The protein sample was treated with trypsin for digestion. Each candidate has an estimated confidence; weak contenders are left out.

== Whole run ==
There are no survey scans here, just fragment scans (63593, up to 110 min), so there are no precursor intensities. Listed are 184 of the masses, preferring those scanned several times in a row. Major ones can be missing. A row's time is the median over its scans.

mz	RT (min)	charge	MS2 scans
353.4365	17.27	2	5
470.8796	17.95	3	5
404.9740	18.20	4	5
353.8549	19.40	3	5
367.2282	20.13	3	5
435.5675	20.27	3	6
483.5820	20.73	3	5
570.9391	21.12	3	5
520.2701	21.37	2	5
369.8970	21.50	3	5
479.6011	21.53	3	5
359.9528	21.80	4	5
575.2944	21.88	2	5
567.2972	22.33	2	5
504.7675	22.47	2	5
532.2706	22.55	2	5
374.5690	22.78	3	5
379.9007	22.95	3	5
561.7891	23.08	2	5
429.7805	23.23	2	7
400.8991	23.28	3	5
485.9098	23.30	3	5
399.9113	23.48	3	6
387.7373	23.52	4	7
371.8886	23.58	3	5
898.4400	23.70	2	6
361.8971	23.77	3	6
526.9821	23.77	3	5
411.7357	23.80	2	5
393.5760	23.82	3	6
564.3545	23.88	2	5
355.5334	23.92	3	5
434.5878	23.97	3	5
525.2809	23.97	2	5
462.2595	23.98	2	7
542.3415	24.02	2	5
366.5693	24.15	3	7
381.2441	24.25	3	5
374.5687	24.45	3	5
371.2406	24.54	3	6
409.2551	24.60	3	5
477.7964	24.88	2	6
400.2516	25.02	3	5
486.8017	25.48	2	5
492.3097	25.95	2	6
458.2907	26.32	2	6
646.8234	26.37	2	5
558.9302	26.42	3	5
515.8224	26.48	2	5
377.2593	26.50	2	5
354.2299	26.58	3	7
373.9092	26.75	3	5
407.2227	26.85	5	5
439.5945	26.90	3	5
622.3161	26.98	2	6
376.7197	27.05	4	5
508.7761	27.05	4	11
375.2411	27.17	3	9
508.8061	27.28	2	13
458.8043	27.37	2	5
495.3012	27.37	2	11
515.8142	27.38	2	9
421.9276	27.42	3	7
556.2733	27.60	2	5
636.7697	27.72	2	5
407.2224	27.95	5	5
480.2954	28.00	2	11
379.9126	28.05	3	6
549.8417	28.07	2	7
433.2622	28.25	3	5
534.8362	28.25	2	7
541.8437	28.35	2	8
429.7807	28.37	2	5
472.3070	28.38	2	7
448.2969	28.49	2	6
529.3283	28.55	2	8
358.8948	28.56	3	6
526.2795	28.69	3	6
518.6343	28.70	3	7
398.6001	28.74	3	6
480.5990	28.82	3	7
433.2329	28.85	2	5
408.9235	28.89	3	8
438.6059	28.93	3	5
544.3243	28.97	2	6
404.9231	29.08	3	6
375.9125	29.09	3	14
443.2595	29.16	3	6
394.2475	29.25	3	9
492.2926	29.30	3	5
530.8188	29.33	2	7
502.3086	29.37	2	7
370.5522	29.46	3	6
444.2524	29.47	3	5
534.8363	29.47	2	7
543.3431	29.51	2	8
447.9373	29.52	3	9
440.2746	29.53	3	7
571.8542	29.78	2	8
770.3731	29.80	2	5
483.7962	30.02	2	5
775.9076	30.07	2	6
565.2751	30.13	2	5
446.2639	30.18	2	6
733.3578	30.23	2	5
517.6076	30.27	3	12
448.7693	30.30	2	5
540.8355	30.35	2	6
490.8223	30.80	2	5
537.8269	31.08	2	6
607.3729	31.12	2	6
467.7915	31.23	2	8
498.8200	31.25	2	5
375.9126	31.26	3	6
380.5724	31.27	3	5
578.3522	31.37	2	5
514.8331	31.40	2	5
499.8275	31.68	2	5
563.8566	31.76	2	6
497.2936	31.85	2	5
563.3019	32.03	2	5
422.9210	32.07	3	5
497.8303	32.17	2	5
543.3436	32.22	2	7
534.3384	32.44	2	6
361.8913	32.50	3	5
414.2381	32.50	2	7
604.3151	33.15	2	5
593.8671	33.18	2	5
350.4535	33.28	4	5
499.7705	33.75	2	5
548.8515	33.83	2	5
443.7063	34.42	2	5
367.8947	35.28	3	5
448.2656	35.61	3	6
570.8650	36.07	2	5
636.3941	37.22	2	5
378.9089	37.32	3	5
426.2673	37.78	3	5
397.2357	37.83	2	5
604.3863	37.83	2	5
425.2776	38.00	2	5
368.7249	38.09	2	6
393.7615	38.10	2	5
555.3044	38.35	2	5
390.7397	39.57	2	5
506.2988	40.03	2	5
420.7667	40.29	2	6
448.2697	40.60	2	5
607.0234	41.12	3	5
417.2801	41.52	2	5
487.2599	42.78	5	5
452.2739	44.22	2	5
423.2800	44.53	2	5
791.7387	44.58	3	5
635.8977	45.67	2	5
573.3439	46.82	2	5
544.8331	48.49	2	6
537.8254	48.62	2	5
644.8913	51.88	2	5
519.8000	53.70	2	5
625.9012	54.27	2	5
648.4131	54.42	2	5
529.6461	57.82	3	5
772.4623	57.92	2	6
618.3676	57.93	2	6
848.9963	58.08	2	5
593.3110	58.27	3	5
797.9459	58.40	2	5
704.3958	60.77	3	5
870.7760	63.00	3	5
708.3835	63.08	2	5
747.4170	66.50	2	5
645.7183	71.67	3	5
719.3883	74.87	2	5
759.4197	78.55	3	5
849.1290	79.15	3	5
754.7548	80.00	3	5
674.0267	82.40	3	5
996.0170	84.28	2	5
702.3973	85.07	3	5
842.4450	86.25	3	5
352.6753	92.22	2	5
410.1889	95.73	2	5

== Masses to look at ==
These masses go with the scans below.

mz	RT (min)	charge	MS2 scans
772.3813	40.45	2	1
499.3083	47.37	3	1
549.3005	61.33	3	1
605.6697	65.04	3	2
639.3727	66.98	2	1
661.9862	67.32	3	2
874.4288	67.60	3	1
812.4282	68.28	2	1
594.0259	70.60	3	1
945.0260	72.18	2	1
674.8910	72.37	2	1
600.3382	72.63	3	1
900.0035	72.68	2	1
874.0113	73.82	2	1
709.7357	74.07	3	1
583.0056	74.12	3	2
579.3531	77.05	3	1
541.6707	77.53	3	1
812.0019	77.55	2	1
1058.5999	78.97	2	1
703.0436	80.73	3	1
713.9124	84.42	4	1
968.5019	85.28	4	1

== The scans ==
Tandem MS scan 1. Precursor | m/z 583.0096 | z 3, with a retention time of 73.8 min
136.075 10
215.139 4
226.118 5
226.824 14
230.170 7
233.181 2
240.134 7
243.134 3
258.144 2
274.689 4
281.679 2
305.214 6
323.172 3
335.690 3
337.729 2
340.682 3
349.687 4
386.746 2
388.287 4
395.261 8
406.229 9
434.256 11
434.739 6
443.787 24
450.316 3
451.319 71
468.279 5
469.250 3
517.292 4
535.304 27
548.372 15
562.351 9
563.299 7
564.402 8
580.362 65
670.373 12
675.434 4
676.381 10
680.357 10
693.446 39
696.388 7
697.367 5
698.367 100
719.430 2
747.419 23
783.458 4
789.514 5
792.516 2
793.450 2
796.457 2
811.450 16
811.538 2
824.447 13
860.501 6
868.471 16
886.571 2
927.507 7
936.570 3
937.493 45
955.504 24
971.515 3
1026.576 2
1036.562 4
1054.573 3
Peptide: [TMTpro]-ETYIGSVLEK[TMTpro]
Probability: 0.99
Other possibilities: none
Peak identities:
- immonium Y, 136.075
- internal LE-CO, 215.139
- internal IGS-H2O, 240.134
- internal LE, 243.134
- internal IGS, 258.144
- y2-H2O++, 281.679
- intact tag, 305.214
- b1+, 434.256
- y1+, 451.319
- b2-H2O+, 517.292
- b2+, 535.304
- y2-H2O+, 562.351
- y2+, 580.362
- a3+, 670.373
- y3-H2O+, 675.434
- b3-H2O+, 680.357
- y3+, 693.446
- b3+, 698.367
- a4+, 783.458
- y4+, 792.516
- b4+, 811.450
- b5+, 868.471
- a6+, 927.507
- y6+, 936.570
- b6-H2O+, 937.493
- b6+, 955.504
- a7+, 1026.576
- b7-H2O+, 1036.562
- b7+, 1054.573
Probable co-eluting peptide: [TMTpro]-EELAIPPQIK[TMTpro], charge 3, m/z 582.69; its peaks: b2+ 563.299, y2+ 564.402, b3+ 676.381, b4+ 747.419, y4+ 789.514, b5+ 860.501, y5+ 886.571

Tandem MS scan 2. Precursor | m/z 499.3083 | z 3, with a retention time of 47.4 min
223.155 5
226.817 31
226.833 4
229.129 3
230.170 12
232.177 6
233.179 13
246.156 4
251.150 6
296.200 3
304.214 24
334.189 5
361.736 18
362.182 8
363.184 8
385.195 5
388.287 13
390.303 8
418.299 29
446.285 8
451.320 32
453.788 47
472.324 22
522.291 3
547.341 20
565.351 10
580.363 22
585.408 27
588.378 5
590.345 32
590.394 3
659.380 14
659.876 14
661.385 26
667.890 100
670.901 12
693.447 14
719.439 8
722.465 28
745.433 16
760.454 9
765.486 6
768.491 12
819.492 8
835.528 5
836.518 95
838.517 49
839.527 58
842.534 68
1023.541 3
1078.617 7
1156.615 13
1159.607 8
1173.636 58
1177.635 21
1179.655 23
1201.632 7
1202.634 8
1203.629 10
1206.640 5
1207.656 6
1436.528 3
Peptide: [TMTpro]-LGDAVEK[TMTpro]R
Probability: 0.95
Other possibilities: none
Peak identities:
- y2++, 304.214
- a1+, 390.303
- b1+, 418.299
- y5++, 453.788
- b3+, 590.345
- y2-NH3+, 590.394
- b4+, 661.385
- y3-NH3+, 719.439
- b5+, 760.454
- y4+, 835.528
- y7+, 1078.617

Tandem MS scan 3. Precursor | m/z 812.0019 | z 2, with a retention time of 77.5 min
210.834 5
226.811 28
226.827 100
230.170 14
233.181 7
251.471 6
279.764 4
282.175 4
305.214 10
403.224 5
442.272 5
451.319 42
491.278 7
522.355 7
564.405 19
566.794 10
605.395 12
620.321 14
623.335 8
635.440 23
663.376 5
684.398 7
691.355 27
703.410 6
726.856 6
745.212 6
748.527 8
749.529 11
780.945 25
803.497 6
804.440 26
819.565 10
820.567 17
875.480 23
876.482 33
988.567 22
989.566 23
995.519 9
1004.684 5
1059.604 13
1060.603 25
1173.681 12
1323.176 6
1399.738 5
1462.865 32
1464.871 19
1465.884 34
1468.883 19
Peptide: [TMTpro]-GEEAIALALK[TMTpro]
Probability: 0.99
Other possibilities: none
Peak identities:
- intact tag, 305.214
- y1+, 451.319
- b2+, 491.278
- y2+, 564.405
- b3+, 620.321
- y3+, 635.440
- b4+, 691.355
- y4+, 748.527
- prec-NH3++, 803.497
- b5+, 804.440
- y5+, 819.565
- b6+, 875.480
- b7+, 988.567
- b7+ 13C, 989.566
- b8+, 1059.604

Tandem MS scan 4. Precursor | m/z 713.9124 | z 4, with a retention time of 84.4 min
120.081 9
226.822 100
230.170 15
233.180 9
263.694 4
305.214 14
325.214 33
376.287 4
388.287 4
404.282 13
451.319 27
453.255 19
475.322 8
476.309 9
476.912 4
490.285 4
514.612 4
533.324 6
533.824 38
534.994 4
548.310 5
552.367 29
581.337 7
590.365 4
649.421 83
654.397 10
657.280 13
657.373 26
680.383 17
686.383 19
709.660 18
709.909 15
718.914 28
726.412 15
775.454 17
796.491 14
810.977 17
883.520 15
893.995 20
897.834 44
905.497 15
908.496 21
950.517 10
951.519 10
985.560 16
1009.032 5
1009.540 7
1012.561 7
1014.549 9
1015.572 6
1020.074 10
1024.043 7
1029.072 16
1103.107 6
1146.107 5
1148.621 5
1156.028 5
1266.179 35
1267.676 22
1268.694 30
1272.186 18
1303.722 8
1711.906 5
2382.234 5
Peptide: [TMTpro]-VK[TMTpro]DDLQELAVVESFPTK[TMTpro], carrying a sodium ion in place of a proton (+21.982 Da) at an undetermined site
Probability: 0.90
Other possibilities: none
Peak identities:
- immonium F, 120.081
- intact tag, 305.214
- y3++, 325.214
- a1+, 376.287
- b1+, 404.282
- y1+, 451.319
- b3++, 476.309
- b4++, 533.824
- y2+, 552.367
- b5++, 590.365
- y3+, 649.421
- b6++, 654.397
- prec-NH3++++, 709.660
- b7-H2O++, 709.909
- b7++, 718.914
- b8++, 775.454
- y4+, 796.491
- b9++, 810.977
- y5+, 883.520
- y13++, 893.995
- y14++, 951.519
- b12++, 985.560
- y15++, 1009.032
- y15++ 13C, 1009.540
- b13-H2O++, 1020.074
- b13++, 1029.072
- y9+, 1303.722

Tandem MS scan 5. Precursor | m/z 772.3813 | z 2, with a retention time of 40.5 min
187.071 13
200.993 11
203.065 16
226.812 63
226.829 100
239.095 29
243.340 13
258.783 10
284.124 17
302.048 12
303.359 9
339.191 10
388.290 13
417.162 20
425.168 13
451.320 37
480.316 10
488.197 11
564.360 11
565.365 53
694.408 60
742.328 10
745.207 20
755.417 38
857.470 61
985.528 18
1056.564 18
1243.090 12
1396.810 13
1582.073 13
Peptide: DSVDAAQYENK[TMTpro]
Probability: 0.99
Other possibilities: none
Peak identities:
- internal DA, 187.071
- b2+, 203.065
- b3-H2O+, 284.124
- b4+, 417.162
- y1+, 451.320
- b5+, 488.197
- y2+, 565.365
- y3+, 694.408
- y4+, 857.470
- y5+, 985.528
- y6+, 1056.564

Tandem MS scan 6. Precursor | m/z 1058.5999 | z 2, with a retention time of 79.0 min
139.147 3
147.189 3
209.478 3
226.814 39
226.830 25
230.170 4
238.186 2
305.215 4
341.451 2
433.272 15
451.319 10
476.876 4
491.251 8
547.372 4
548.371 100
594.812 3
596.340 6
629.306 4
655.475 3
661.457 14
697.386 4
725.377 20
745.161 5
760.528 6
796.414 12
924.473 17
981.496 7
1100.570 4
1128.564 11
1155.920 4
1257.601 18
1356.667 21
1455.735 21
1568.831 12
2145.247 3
Peptide: [TMTpro]-QYEAQGFEVVIPK[TMTpro]
Probability: 0.99
Other possibilities: none
Peak identities:
- intact tag, 305.215
- b1+, 433.272
- y1+, 451.319
- y2+, 548.371
- b2+, 596.340
- y3+, 661.457
- a3+, 697.386
- b3+, 725.377
- y4+, 760.528
- b4+, 796.414
- b5+, 924.473
- b6+, 981.496
- a7+, 1100.570
- b7+, 1128.564
- b8+, 1257.601
- b9+, 1356.667
- b10+, 1455.735
- b11+, 1568.831

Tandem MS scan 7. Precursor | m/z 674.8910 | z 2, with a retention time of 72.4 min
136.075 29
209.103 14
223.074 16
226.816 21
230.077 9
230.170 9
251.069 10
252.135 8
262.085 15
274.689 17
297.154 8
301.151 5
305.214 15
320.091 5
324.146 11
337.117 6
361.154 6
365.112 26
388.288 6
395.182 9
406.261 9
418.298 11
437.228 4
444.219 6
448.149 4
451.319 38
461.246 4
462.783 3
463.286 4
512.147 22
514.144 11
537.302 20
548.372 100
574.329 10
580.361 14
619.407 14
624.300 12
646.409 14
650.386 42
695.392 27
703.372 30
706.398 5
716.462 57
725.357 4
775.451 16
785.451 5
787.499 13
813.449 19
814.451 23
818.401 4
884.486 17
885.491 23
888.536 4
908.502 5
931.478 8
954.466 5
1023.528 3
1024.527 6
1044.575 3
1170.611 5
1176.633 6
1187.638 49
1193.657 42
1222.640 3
Peptide: [TMTpro]-LLDELNATR
Probability: 0.90
Other possibilities: none
Peak identities:
- intact tag, 305.214
- b1+, 418.298
- y4-NH3+, 444.219
- y4+, 461.246
- y5+, 574.329
- b3+, 646.409
- y6+, 703.372
- b4+, 775.451
- y7+, 818.401
- b5+, 888.536
- y8+, 931.478

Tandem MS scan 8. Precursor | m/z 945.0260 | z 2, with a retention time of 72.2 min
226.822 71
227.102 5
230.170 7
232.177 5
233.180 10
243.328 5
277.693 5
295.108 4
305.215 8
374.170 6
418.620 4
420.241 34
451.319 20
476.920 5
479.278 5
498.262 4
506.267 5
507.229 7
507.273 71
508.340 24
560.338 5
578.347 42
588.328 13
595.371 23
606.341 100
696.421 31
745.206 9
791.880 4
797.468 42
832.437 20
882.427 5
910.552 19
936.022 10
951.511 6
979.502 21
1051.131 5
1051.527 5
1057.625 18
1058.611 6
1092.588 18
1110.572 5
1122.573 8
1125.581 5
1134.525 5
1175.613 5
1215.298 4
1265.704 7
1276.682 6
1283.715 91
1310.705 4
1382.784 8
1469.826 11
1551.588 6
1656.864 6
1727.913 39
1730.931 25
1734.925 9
Peptide: [TMTpro]-DSVPEFLTTSGK[TMTpro]
Probability: 0.99
Other possibilities: none
Peak identities:
- internal PE, 227.102
- intact tag, 305.215
- internal PEF, 374.170
- b1+, 420.241
- y1+, 451.319
- a2+, 479.278
- b2+, 507.273
- y2+, 508.340
- a3+, 578.347
- b3-H2O+, 588.328
- y3+, 595.371
- b3+, 606.341
- y4+, 696.421
- y5+, 797.468
- b5+, 832.437
- y6+, 910.552
- prec-H2O++, 936.022
- a6+, 951.511
- b6+, 979.502
- y7+, 1057.625
- b7+, 1092.588
- y9-H2O+, 1265.704
- b9-H2O+, 1276.682
- y9+, 1283.715
- y10+, 1382.784
- y11+, 1469.826

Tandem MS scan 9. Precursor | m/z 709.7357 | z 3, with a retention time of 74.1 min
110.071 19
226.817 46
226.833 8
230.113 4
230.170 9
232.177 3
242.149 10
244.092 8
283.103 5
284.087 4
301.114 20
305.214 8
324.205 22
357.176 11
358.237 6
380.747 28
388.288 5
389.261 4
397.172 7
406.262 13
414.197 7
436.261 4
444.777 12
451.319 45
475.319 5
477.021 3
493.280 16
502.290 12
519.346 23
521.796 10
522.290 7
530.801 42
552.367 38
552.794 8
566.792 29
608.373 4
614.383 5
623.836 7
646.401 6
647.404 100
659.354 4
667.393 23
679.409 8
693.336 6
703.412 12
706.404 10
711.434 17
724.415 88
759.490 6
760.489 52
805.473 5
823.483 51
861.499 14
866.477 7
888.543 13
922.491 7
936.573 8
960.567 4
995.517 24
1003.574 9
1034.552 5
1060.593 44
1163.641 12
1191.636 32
Peptide: [TMTpro]-TLQLQDGMIVGDTK[TMTpro]
Probability: 0.99
Other possibilities: none
Peak identities:
- internal LQ, 242.149
- internal QD, 244.092
- internal QDG, 301.114
- intact tag, 305.214
- internal LQD, 357.176
- b1+, 406.262
- internal LQDG, 414.197
- y1+, 451.319
- b2+, 519.346
- y2+, 552.367
- b3+, 647.404
- y3+, 667.393
- y4-H2O+, 706.404
- y4+, 724.415
- b4+, 760.489
- y5-H2O+, 805.473
- y5+, 823.483
- b5+, 888.543
- y6+, 936.573
- b6+, 1003.574
- b7+, 1060.593
- a8+, 1163.641
- b8+, 1191.636

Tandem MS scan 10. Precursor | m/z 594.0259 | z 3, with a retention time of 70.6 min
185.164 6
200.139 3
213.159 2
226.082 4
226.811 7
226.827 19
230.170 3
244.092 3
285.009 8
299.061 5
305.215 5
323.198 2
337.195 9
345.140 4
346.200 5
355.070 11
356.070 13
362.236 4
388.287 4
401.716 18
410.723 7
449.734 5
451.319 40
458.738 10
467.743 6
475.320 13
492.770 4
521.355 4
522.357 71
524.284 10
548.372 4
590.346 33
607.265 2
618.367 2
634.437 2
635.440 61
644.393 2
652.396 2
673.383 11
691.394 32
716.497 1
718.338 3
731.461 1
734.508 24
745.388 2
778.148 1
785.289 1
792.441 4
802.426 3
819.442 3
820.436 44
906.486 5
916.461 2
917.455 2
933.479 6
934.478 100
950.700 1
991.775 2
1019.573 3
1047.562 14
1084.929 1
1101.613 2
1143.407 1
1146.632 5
Peptide: unidentified

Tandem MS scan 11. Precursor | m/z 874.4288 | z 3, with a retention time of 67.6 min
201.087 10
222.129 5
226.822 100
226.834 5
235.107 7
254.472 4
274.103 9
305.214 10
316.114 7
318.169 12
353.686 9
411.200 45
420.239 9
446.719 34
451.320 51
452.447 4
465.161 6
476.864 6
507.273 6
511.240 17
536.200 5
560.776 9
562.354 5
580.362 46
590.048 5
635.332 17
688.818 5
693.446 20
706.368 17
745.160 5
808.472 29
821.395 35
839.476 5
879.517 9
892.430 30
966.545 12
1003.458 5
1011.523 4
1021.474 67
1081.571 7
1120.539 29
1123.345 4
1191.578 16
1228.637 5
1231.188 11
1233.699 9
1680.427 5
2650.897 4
Peptide: [TMTpro]-DSQADAEVASDFDSADLEK[TMTpro]
Probability: 0.99
Other possibilities: none
Peak identities:
- internal AE, 201.087
- internal ASD, 274.103
- intact tag, 305.214
- internal DAE, 316.114
- b1+, 420.239
- y1+, 451.320
- internal SDFD, 465.161
- b2+, 507.273
- y2-H2O+, 562.354
- y2+, 580.362
- b3+, 635.332
- y3+, 693.446
- b4+, 706.368
- y4+, 808.472
- b5+, 821.395
- y5+, 879.517
- b6+, 892.430
- y6+, 966.545
- b7-H2O+, 1003.458
- b7+, 1021.474
- y7+, 1081.571
- b8+, 1120.539
- b9+, 1191.578
- y8+, 1228.637

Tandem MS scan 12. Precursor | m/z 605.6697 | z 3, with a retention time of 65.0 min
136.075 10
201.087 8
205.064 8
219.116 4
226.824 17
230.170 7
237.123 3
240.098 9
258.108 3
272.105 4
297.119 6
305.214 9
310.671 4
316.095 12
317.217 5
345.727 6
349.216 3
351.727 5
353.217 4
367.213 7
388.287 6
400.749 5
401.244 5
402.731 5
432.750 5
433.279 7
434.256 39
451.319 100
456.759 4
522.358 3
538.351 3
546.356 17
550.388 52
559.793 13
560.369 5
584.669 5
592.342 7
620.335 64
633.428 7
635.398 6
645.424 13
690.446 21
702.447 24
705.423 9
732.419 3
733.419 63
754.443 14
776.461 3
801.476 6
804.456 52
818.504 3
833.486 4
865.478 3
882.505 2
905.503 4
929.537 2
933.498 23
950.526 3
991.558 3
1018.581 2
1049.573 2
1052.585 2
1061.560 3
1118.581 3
Peptide: [TMTpro]-EWLAEQGM[Oxidation]VK[TMTpro]
Probability: 0.99
Other possibilities: none
Peak identities:
- internal AE, 201.087
- internal GM[Oxidation], 205.064
- internal EQ-H2O, 240.098
- internal EQ, 258.108
- intact tag, 305.214
- y3-CH4SO++, 317.217
- y3++, 349.216
- b1+, 434.256
- y1+, 451.319
- y2+, 550.388
- a2+, 592.342
- b2+, 620.335
- y3-CH4SO+, 633.428
- y4-CH4SO+, 690.446
- a3+, 705.423
- b3+, 733.419
- y4+, 754.443
- a4+, 776.461
- b4+, 804.456
- y5-CH4SO+, 818.504
- y5-NH3+, 865.478
- y5+, 882.505
- a5+, 905.503
- b5+, 933.498
- y7-CH4SO+, 1018.581
- b6+, 1061.560
- b7+, 1118.581

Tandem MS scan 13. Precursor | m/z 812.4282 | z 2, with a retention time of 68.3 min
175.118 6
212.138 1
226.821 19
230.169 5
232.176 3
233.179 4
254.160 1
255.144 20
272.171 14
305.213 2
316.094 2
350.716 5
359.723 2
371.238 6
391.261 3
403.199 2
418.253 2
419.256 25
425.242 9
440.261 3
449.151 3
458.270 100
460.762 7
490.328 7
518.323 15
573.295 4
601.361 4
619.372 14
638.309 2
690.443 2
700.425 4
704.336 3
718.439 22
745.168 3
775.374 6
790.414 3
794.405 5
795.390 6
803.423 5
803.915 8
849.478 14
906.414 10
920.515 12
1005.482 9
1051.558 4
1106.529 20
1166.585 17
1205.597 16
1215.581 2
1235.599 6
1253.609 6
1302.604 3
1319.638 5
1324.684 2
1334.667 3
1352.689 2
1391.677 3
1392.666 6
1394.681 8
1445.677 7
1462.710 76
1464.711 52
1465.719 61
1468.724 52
Peptide: [TMTpro]-NVTVMAMDSVPR
Probability: 0.99
Other possibilities: none
Peak identities:
- y1+, 175.118
- y2-H2O+, 254.160
- y2-NH3+, 255.144
- y2+, 272.171
- intact tag, 305.213
- y3+, 371.238
- a1+, 391.261
- internal TVMA, 403.199
- b1+, 419.256
- y4-H2O+, 440.261
- internal MAMD, 449.151
- y4+, 458.270
- a2+, 490.328
- b2+, 518.323
- y5+, 573.295
- b3-H2O+, 601.361
- b3+, 619.372
- a4+, 690.443
- b4-H2O+, 700.425
- y6+, 704.336
- b4+, 718.439
- y7+, 775.374
- prec-H2O++, 803.423
- prec-NH3++, 803.915
- b5+, 849.478
- y8+, 906.414
- b6+, 920.515
- y9+, 1005.482
- b7+, 1051.558
- y10+, 1106.529
- b8+, 1166.585
- y11+, 1205.597
- b9-H2O+, 1235.599
- b9+, 1253.609
- a10+, 1324.684
- b10-H2O+, 1334.667
- b10+, 1352.689

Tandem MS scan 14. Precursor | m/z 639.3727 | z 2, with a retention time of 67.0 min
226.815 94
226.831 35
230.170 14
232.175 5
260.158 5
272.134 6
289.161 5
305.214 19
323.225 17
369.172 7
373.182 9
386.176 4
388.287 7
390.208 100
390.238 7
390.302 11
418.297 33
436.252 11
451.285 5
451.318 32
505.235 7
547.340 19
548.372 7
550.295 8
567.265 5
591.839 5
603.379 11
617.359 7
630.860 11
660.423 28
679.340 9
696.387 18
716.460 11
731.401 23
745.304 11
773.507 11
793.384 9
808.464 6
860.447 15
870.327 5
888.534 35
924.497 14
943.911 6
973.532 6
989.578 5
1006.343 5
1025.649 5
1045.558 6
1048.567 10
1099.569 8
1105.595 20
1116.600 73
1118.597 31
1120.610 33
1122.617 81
Peptide: [TMTpro]-IELLDTNR
Probability: 0.99
Other possibilities: none
Peak identities:
- y2-NH3+, 272.134
- y2+, 289.161
- intact tag, 305.214
- y3-NH3+, 373.182
- y3+, 390.208
- a1+, 390.302
- b1+, 418.297
- y4+, 505.235
- b2+, 547.340
- prec-NH3++, 630.860
- b3+, 660.423
- y6+, 731.401
- b4+, 773.507
- y7+, 860.447
- b5+, 888.534
- b6+, 989.578

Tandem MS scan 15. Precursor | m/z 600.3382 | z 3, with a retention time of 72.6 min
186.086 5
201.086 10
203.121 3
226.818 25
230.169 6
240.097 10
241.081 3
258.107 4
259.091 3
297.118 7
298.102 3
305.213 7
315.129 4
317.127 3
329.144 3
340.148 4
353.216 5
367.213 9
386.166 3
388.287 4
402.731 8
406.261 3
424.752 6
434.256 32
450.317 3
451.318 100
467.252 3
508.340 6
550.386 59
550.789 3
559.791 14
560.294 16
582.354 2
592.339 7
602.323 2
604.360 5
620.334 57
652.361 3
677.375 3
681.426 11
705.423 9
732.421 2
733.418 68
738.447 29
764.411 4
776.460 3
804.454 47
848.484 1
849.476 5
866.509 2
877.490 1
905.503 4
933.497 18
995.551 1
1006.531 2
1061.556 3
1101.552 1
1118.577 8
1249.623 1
Against scan 12, this peptide measures about 15.99 Da lighter. Shared peaks include scan 12's b2+, b3+, b4+, b5+, b6+, b7+, y1+ and y2+. Moved by the same mass: scan 12's y4+ to 738.447, y5+ to 866.509.
Peptide: [TMTpro]-EWLAEQGMVK[TMTpro]
Probability: 0.99
Other possibilities: none
Peak identities:
- internal QG, 186.086
- internal AE, 201.086
- internal EQ-H2O, 240.097
- internal EQ, 258.107
- internal EQG-H2O, 297.118
- intact tag, 305.213
- internal EQG, 315.129
- internal QGM, 317.127
- internal AEQ, 329.144
- internal AEQG, 386.166
- a1+, 406.261
- b1+, 434.256
- y1+, 451.318
- y2+, 550.386
- a2+, 592.339
- b2-H2O+, 602.323
- b2+, 620.334
- y3+, 681.426
- a3+, 705.423
- b3+, 733.418
- y4+, 738.447
- a4+, 776.460
- b4+, 804.454
- y5-NH3+, 849.476
- y5+, 866.509
- a5+, 905.503
- b5+, 933.497
- y6+, 995.551
- b6+, 1061.556
- b7-NH3+, 1101.552
- b7+, 1118.577
- b8+, 1249.623

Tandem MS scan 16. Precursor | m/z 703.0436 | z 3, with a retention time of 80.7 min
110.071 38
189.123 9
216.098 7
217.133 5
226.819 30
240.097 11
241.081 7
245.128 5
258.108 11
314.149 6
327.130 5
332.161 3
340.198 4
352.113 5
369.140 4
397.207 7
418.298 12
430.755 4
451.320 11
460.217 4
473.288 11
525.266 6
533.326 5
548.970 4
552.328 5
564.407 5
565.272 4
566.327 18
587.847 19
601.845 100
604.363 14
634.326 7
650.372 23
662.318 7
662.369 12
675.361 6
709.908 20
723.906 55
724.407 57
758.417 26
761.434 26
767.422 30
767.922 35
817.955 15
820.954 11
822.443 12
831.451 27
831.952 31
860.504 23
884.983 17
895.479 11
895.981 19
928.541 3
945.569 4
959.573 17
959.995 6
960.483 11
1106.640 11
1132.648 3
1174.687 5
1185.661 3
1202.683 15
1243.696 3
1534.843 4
Peptide: [TMTpro]-IIREEWAPFSQQEVA
Probability: 0.99
Other possibilities: none
Peak identities:
- y2+, 189.123
- internal PFS-H2O, 314.149
- internal PFS, 332.161
- b1+, 418.298
- internal PFSQ, 460.217
- b5++, 473.288
- b6++, 566.327
- b7++, 601.845
- b8++, 650.372
- b9++, 723.906
- b9++ 13C, 724.407
- b10-H2O++, 758.417
- b10++, 767.422
- b10++ 13C, 767.922
- b11-H2O++, 822.443
- b11++, 831.451
- b11++ 13C, 831.952
- b12++, 895.479
- b12++ 13C, 895.981
- b5-NH3+, 928.541
- b5+, 945.569
- b13++, 959.995
- a7+, 1174.687
- b7-NH3+, 1185.661
- b7+, 1202.683

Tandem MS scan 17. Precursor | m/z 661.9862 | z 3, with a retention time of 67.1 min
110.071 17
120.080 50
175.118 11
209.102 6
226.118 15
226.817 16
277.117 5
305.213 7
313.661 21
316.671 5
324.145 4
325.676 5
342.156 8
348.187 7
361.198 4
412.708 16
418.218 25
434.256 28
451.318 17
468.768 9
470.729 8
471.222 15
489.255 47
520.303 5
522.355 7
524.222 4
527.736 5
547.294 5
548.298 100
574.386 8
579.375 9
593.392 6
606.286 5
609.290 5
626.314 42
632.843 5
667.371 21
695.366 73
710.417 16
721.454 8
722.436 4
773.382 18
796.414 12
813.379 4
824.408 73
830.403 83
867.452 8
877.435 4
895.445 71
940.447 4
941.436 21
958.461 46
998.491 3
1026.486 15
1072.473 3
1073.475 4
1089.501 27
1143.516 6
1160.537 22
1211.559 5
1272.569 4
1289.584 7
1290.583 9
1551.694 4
Peptide: [TMTpro]-ENFEAMQGFHAGWR
Probability: 0.99
Other possibilities: none
Peak identities:
- immonium H, 110.071
- immonium F, 120.080
- y1+, 175.118
- internal HA, 209.102
- internal FE, 277.117
- intact tag, 305.213
- y5++, 313.661
- internal GFH, 342.156
- y2+, 361.198
- y3+, 418.218
- b1+, 434.256
- y8-NH3++, 471.222
- y4+, 489.255
- a2+, 520.303
- b2+, 548.298
- y5-NH3+, 609.290
- y5+, 626.314
- a3+, 667.371
- b3+, 695.366
- y6+, 773.382
- a4+, 796.414
- y7-NH3+, 813.379
- b4+, 824.408
- y7+, 830.403
- a5+, 867.452
- b5-H2O+, 877.435
- b5+, 895.445
- y8-NH3+, 941.436
- y8+, 958.461
- a6+, 998.491
- b6+, 1026.486
- y9-NH3+, 1072.473
- y9-NH3+ 13C, 1073.475
- y9+, 1089.501
- y10-NH3+, 1143.516
- y10+, 1160.537
- b8+, 1211.559
- y11+, 1289.584
- y11+ 13C, 1290.583

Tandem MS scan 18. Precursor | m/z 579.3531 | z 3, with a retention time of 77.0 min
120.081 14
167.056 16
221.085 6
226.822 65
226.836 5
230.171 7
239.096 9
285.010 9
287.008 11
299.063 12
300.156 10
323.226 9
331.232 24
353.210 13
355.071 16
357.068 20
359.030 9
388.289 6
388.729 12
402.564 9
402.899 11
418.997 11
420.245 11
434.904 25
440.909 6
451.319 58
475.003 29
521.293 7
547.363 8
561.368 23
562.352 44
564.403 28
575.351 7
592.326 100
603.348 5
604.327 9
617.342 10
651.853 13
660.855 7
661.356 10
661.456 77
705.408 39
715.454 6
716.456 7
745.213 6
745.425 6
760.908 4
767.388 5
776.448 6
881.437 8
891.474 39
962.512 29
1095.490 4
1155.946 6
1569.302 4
Peptide: [TMTpro]-DTAIADALPLK[TMTpro]
Probability: 0.99
Other possibilities: none
Peak identities:
- internal IAD, 300.156
- y3++, 331.232
- b1+, 420.245
- y1+, 451.319
- b2+, 521.293
- y2+, 564.403
- b3+, 592.326
- y3+, 661.456
- b4+, 705.408
- b5+, 776.448
- b6+, 891.474
- b7+, 962.512

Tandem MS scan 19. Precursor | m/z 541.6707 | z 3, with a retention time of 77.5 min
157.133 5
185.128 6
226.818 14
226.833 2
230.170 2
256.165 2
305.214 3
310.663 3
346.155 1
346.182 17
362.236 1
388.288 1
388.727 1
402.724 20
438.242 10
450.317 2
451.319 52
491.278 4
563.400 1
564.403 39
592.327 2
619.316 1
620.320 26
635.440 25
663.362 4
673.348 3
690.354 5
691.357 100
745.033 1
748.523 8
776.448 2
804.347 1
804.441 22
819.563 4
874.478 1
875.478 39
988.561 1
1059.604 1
The same neutral mass as scan 3, at another charge and at about the same time. Shared peaks include that scan's b6+, b7+, b8+, y1+, y2+, y3+, y4+ and y5+.
Peptide: [TMTpro]-GEEAIALALK[TMTpro]
Probability: 0.99
Other possibilities: none
Peak identities:
- internal AI-CO, 157.133
- internal AI, 185.128
- internal AIA, 256.165
- intact tag, 305.214
- b1+, 362.236
- y1+, 451.319
- b2+, 491.278
- y2+, 564.403
- a3+, 592.327
- b3+, 620.320
- y3+, 635.440
- a4+, 663.362
- b4-H2O+, 673.348
- b4+, 691.357
- y4+, 748.523
- a5+, 776.448
- b5+, 804.441
- y5+, 819.563
- b6+, 875.478
- b7+, 988.561
- b8+, 1059.604

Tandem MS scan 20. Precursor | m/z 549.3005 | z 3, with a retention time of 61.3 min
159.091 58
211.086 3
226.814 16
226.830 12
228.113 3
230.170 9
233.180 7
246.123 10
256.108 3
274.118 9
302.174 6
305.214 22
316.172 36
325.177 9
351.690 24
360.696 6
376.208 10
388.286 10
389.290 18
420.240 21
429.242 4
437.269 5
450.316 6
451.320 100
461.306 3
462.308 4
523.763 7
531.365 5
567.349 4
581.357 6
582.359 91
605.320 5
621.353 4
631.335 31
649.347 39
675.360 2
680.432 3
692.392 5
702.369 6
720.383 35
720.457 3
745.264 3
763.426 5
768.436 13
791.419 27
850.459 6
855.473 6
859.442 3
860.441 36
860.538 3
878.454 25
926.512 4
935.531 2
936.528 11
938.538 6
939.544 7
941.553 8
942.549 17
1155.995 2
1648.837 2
Peptide: [TMTpro]-DQTAASWMK[TMTpro]
Probability: 0.99
Other possibilities: none
Peak identities:
- immonium W, 159.091
- internal SW-CO, 246.123
- internal SW-H2O, 256.108
- internal SW, 274.118
- intact tag, 305.214
- y3-NH3++, 376.208
- b1+, 420.240
- y1+, 451.320
- y2+, 582.359
- y8-NH3++, 605.320
- a3+, 621.353
- b3-H2O+, 631.335
- b3+, 649.347
- a4+, 692.392
- b4-H2O+, 702.369
- b4+, 720.383
- a5+, 763.426
- y3+, 768.436
- b5+, 791.419
- a6+, 850.459
- y4+, 855.473
- b6-H2O+, 860.441
- b6+, 878.454
- y5+, 926.512

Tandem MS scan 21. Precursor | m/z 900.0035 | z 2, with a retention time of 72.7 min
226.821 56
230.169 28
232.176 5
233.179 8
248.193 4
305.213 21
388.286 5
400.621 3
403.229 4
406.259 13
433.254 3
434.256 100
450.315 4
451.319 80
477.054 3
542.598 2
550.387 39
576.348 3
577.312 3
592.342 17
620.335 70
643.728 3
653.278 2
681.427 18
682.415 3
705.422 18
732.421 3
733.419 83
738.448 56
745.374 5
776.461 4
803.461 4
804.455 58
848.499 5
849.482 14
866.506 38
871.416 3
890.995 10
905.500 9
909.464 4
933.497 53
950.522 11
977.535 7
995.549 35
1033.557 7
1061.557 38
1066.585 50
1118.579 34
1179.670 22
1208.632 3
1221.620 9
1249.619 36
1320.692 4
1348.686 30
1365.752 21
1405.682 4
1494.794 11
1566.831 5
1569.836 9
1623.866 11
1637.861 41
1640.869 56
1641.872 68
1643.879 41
Same neutral mass as scan 15, at another charge and at about the same time. Recurring here: that scan's b7+, b8+, y1+, y2+, y3+, y4+, y5+ and y6+.
Peptide: [TMTpro]-EWLAEQGMVK[TMTpro]
Probability: 0.99
Other possibilities: none
Peak identities:
- intact tag, 305.213
- a1+, 406.259
- b1+, 434.256
- y1+, 451.319
- y2+, 550.387
- a2+, 592.342
- b2+, 620.335
- y3+, 681.427
- a3+, 705.422
- b3+, 733.419
- y4+, 738.448
- a4+, 776.461
- b4+, 804.455
- y5-NH3+, 849.482
- y5+, 866.506
- prec-H2O++, 890.995
- a5+, 905.500
- b5+, 933.497
- y6-H2O+, 977.535
- y6+, 995.549
- a6+, 1033.557
- b6+, 1061.557
- y7+, 1066.585
- b7+, 1118.579
- y8+, 1179.670
- a8+, 1221.620
- b8+, 1249.619
- a9+, 1320.692
- b9+, 1348.686
- y9+, 1365.752

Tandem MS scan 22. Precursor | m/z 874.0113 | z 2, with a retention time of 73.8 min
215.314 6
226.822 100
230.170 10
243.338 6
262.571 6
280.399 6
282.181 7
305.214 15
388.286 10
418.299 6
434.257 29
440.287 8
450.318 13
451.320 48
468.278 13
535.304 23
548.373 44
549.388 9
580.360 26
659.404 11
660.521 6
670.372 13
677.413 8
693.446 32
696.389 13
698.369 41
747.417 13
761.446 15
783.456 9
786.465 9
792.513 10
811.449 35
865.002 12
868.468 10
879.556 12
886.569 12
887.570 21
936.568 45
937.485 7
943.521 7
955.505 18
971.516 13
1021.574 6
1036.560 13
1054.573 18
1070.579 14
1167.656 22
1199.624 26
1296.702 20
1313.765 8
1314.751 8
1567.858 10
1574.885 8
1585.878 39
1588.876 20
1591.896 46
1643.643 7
The same neutral mass as scan 1, in a different charge state and at about the same time. The peaks in common include that scan's b5+, b6+, b7+, y1+, y2+, y3+, y4+ and y6+.
Peptide: [TMTpro]-ETYIGSVLEK[TMTpro]
Probability: 0.99
Other possibilities: none
Peak identities:
- intact tag, 305.214
- b1+, 434.257
- y1+, 451.320
- b2+, 535.304
- y2+, 580.360
- a3+, 670.372
- y3+, 693.446
- b3+, 698.369
- a4+, 783.456
- y4+, 792.513
- b4+, 811.449
- prec-H2O++, 865.002
- b5+, 868.468
- y6+, 936.568
- b6-H2O+, 937.485
- b6+, 955.505
- b7-H2O+, 1036.560
- b7+, 1054.573
- b8+, 1167.656
- b9+, 1296.702
- y9+, 1313.765

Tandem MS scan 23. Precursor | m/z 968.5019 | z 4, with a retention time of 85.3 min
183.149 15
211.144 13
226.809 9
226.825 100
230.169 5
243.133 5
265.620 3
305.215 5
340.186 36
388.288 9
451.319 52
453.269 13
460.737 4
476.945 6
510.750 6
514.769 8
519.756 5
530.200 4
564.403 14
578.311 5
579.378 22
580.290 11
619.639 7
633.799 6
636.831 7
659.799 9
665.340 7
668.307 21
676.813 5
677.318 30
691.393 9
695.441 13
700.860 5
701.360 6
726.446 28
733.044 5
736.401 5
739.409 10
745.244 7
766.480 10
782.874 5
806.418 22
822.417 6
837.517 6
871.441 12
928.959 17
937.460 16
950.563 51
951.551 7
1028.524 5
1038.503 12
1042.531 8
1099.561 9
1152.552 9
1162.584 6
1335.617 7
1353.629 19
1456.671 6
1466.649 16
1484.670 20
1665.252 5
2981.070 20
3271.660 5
Peptide: [TMTpro]-EAEGSHIMLGAQNVDLNLSGAFTGETSAAMLK[TMTpro]
Probability: 0.90
Other possibilities: none
Peak identities:
- intact tag, 305.215
- y1+, 451.319
- b7++, 514.769
- y2+, 564.403
- b8++, 580.290
- b9++, 636.831
- b10++, 665.340
- y3+, 695.441
- b11++, 700.860
- b11++ 13C, 701.360
- y4+, 766.480
- y5+, 837.517
- b14++, 871.441
- b15++, 928.959
- b7+, 1028.524
- b17++, 1042.531
- b20-NH3++, 1162.584

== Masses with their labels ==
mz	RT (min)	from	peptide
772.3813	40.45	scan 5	DSVDAAQYENK[TMTpro]
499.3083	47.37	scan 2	[TMTpro]-LGDAVEK[TMTpro]R
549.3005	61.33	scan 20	[TMTpro]-DQTAASWMK[TMTpro]
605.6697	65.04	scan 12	[TMTpro]-EWLAEQGM[Oxidation]VK[TMTpro]
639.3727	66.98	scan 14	[TMTpro]-IELLDTNR
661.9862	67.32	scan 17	[TMTpro]-ENFEAMQGFHAGWR
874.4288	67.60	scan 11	[TMTpro]-DSQADAEVASDFDSADLEK[TMTpro]
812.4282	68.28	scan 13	[TMTpro]-NVTVMAMDSVPR
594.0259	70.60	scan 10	unknown
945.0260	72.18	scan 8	[TMTpro]-DSVPEFLTTSGK[TMTpro]
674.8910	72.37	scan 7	[TMTpro]-LLDELNATR
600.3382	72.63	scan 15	[TMTpro]-EWLAEQGMVK[TMTpro]
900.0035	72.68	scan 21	[TMTpro]-EWLAEQGMVK[TMTpro]
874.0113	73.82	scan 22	[TMTpro]-ETYIGSVLEK[TMTpro]
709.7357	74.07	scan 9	[TMTpro]-TLQLQDGMIVGDTK[TMTpro]
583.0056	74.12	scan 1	[TMTpro]-ETYIGSVLEK[TMTpro]
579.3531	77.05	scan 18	[TMTpro]-DTAIADALPLK[TMTpro]
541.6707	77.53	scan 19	[TMTpro]-GEEAIALALK[TMTpro]
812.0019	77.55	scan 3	[TMTpro]-GEEAIALALK[TMTpro]
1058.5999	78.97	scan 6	[TMTpro]-QYEAQGFEVVIPK[TMTpro]
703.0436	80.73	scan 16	[TMTpro]-IIREEWAPFSQQEVA
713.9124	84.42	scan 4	[TMTpro]-VK[TMTpro]DDLQELAVVESFPTK[TMTpro] with a sodium ion in place of a proton (+21.982 Da) (unlocalised)
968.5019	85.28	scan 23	[TMTpro]-EAEGSHIMLGAQNVDLNLSGAFTGETSAAMLK[TMTpro]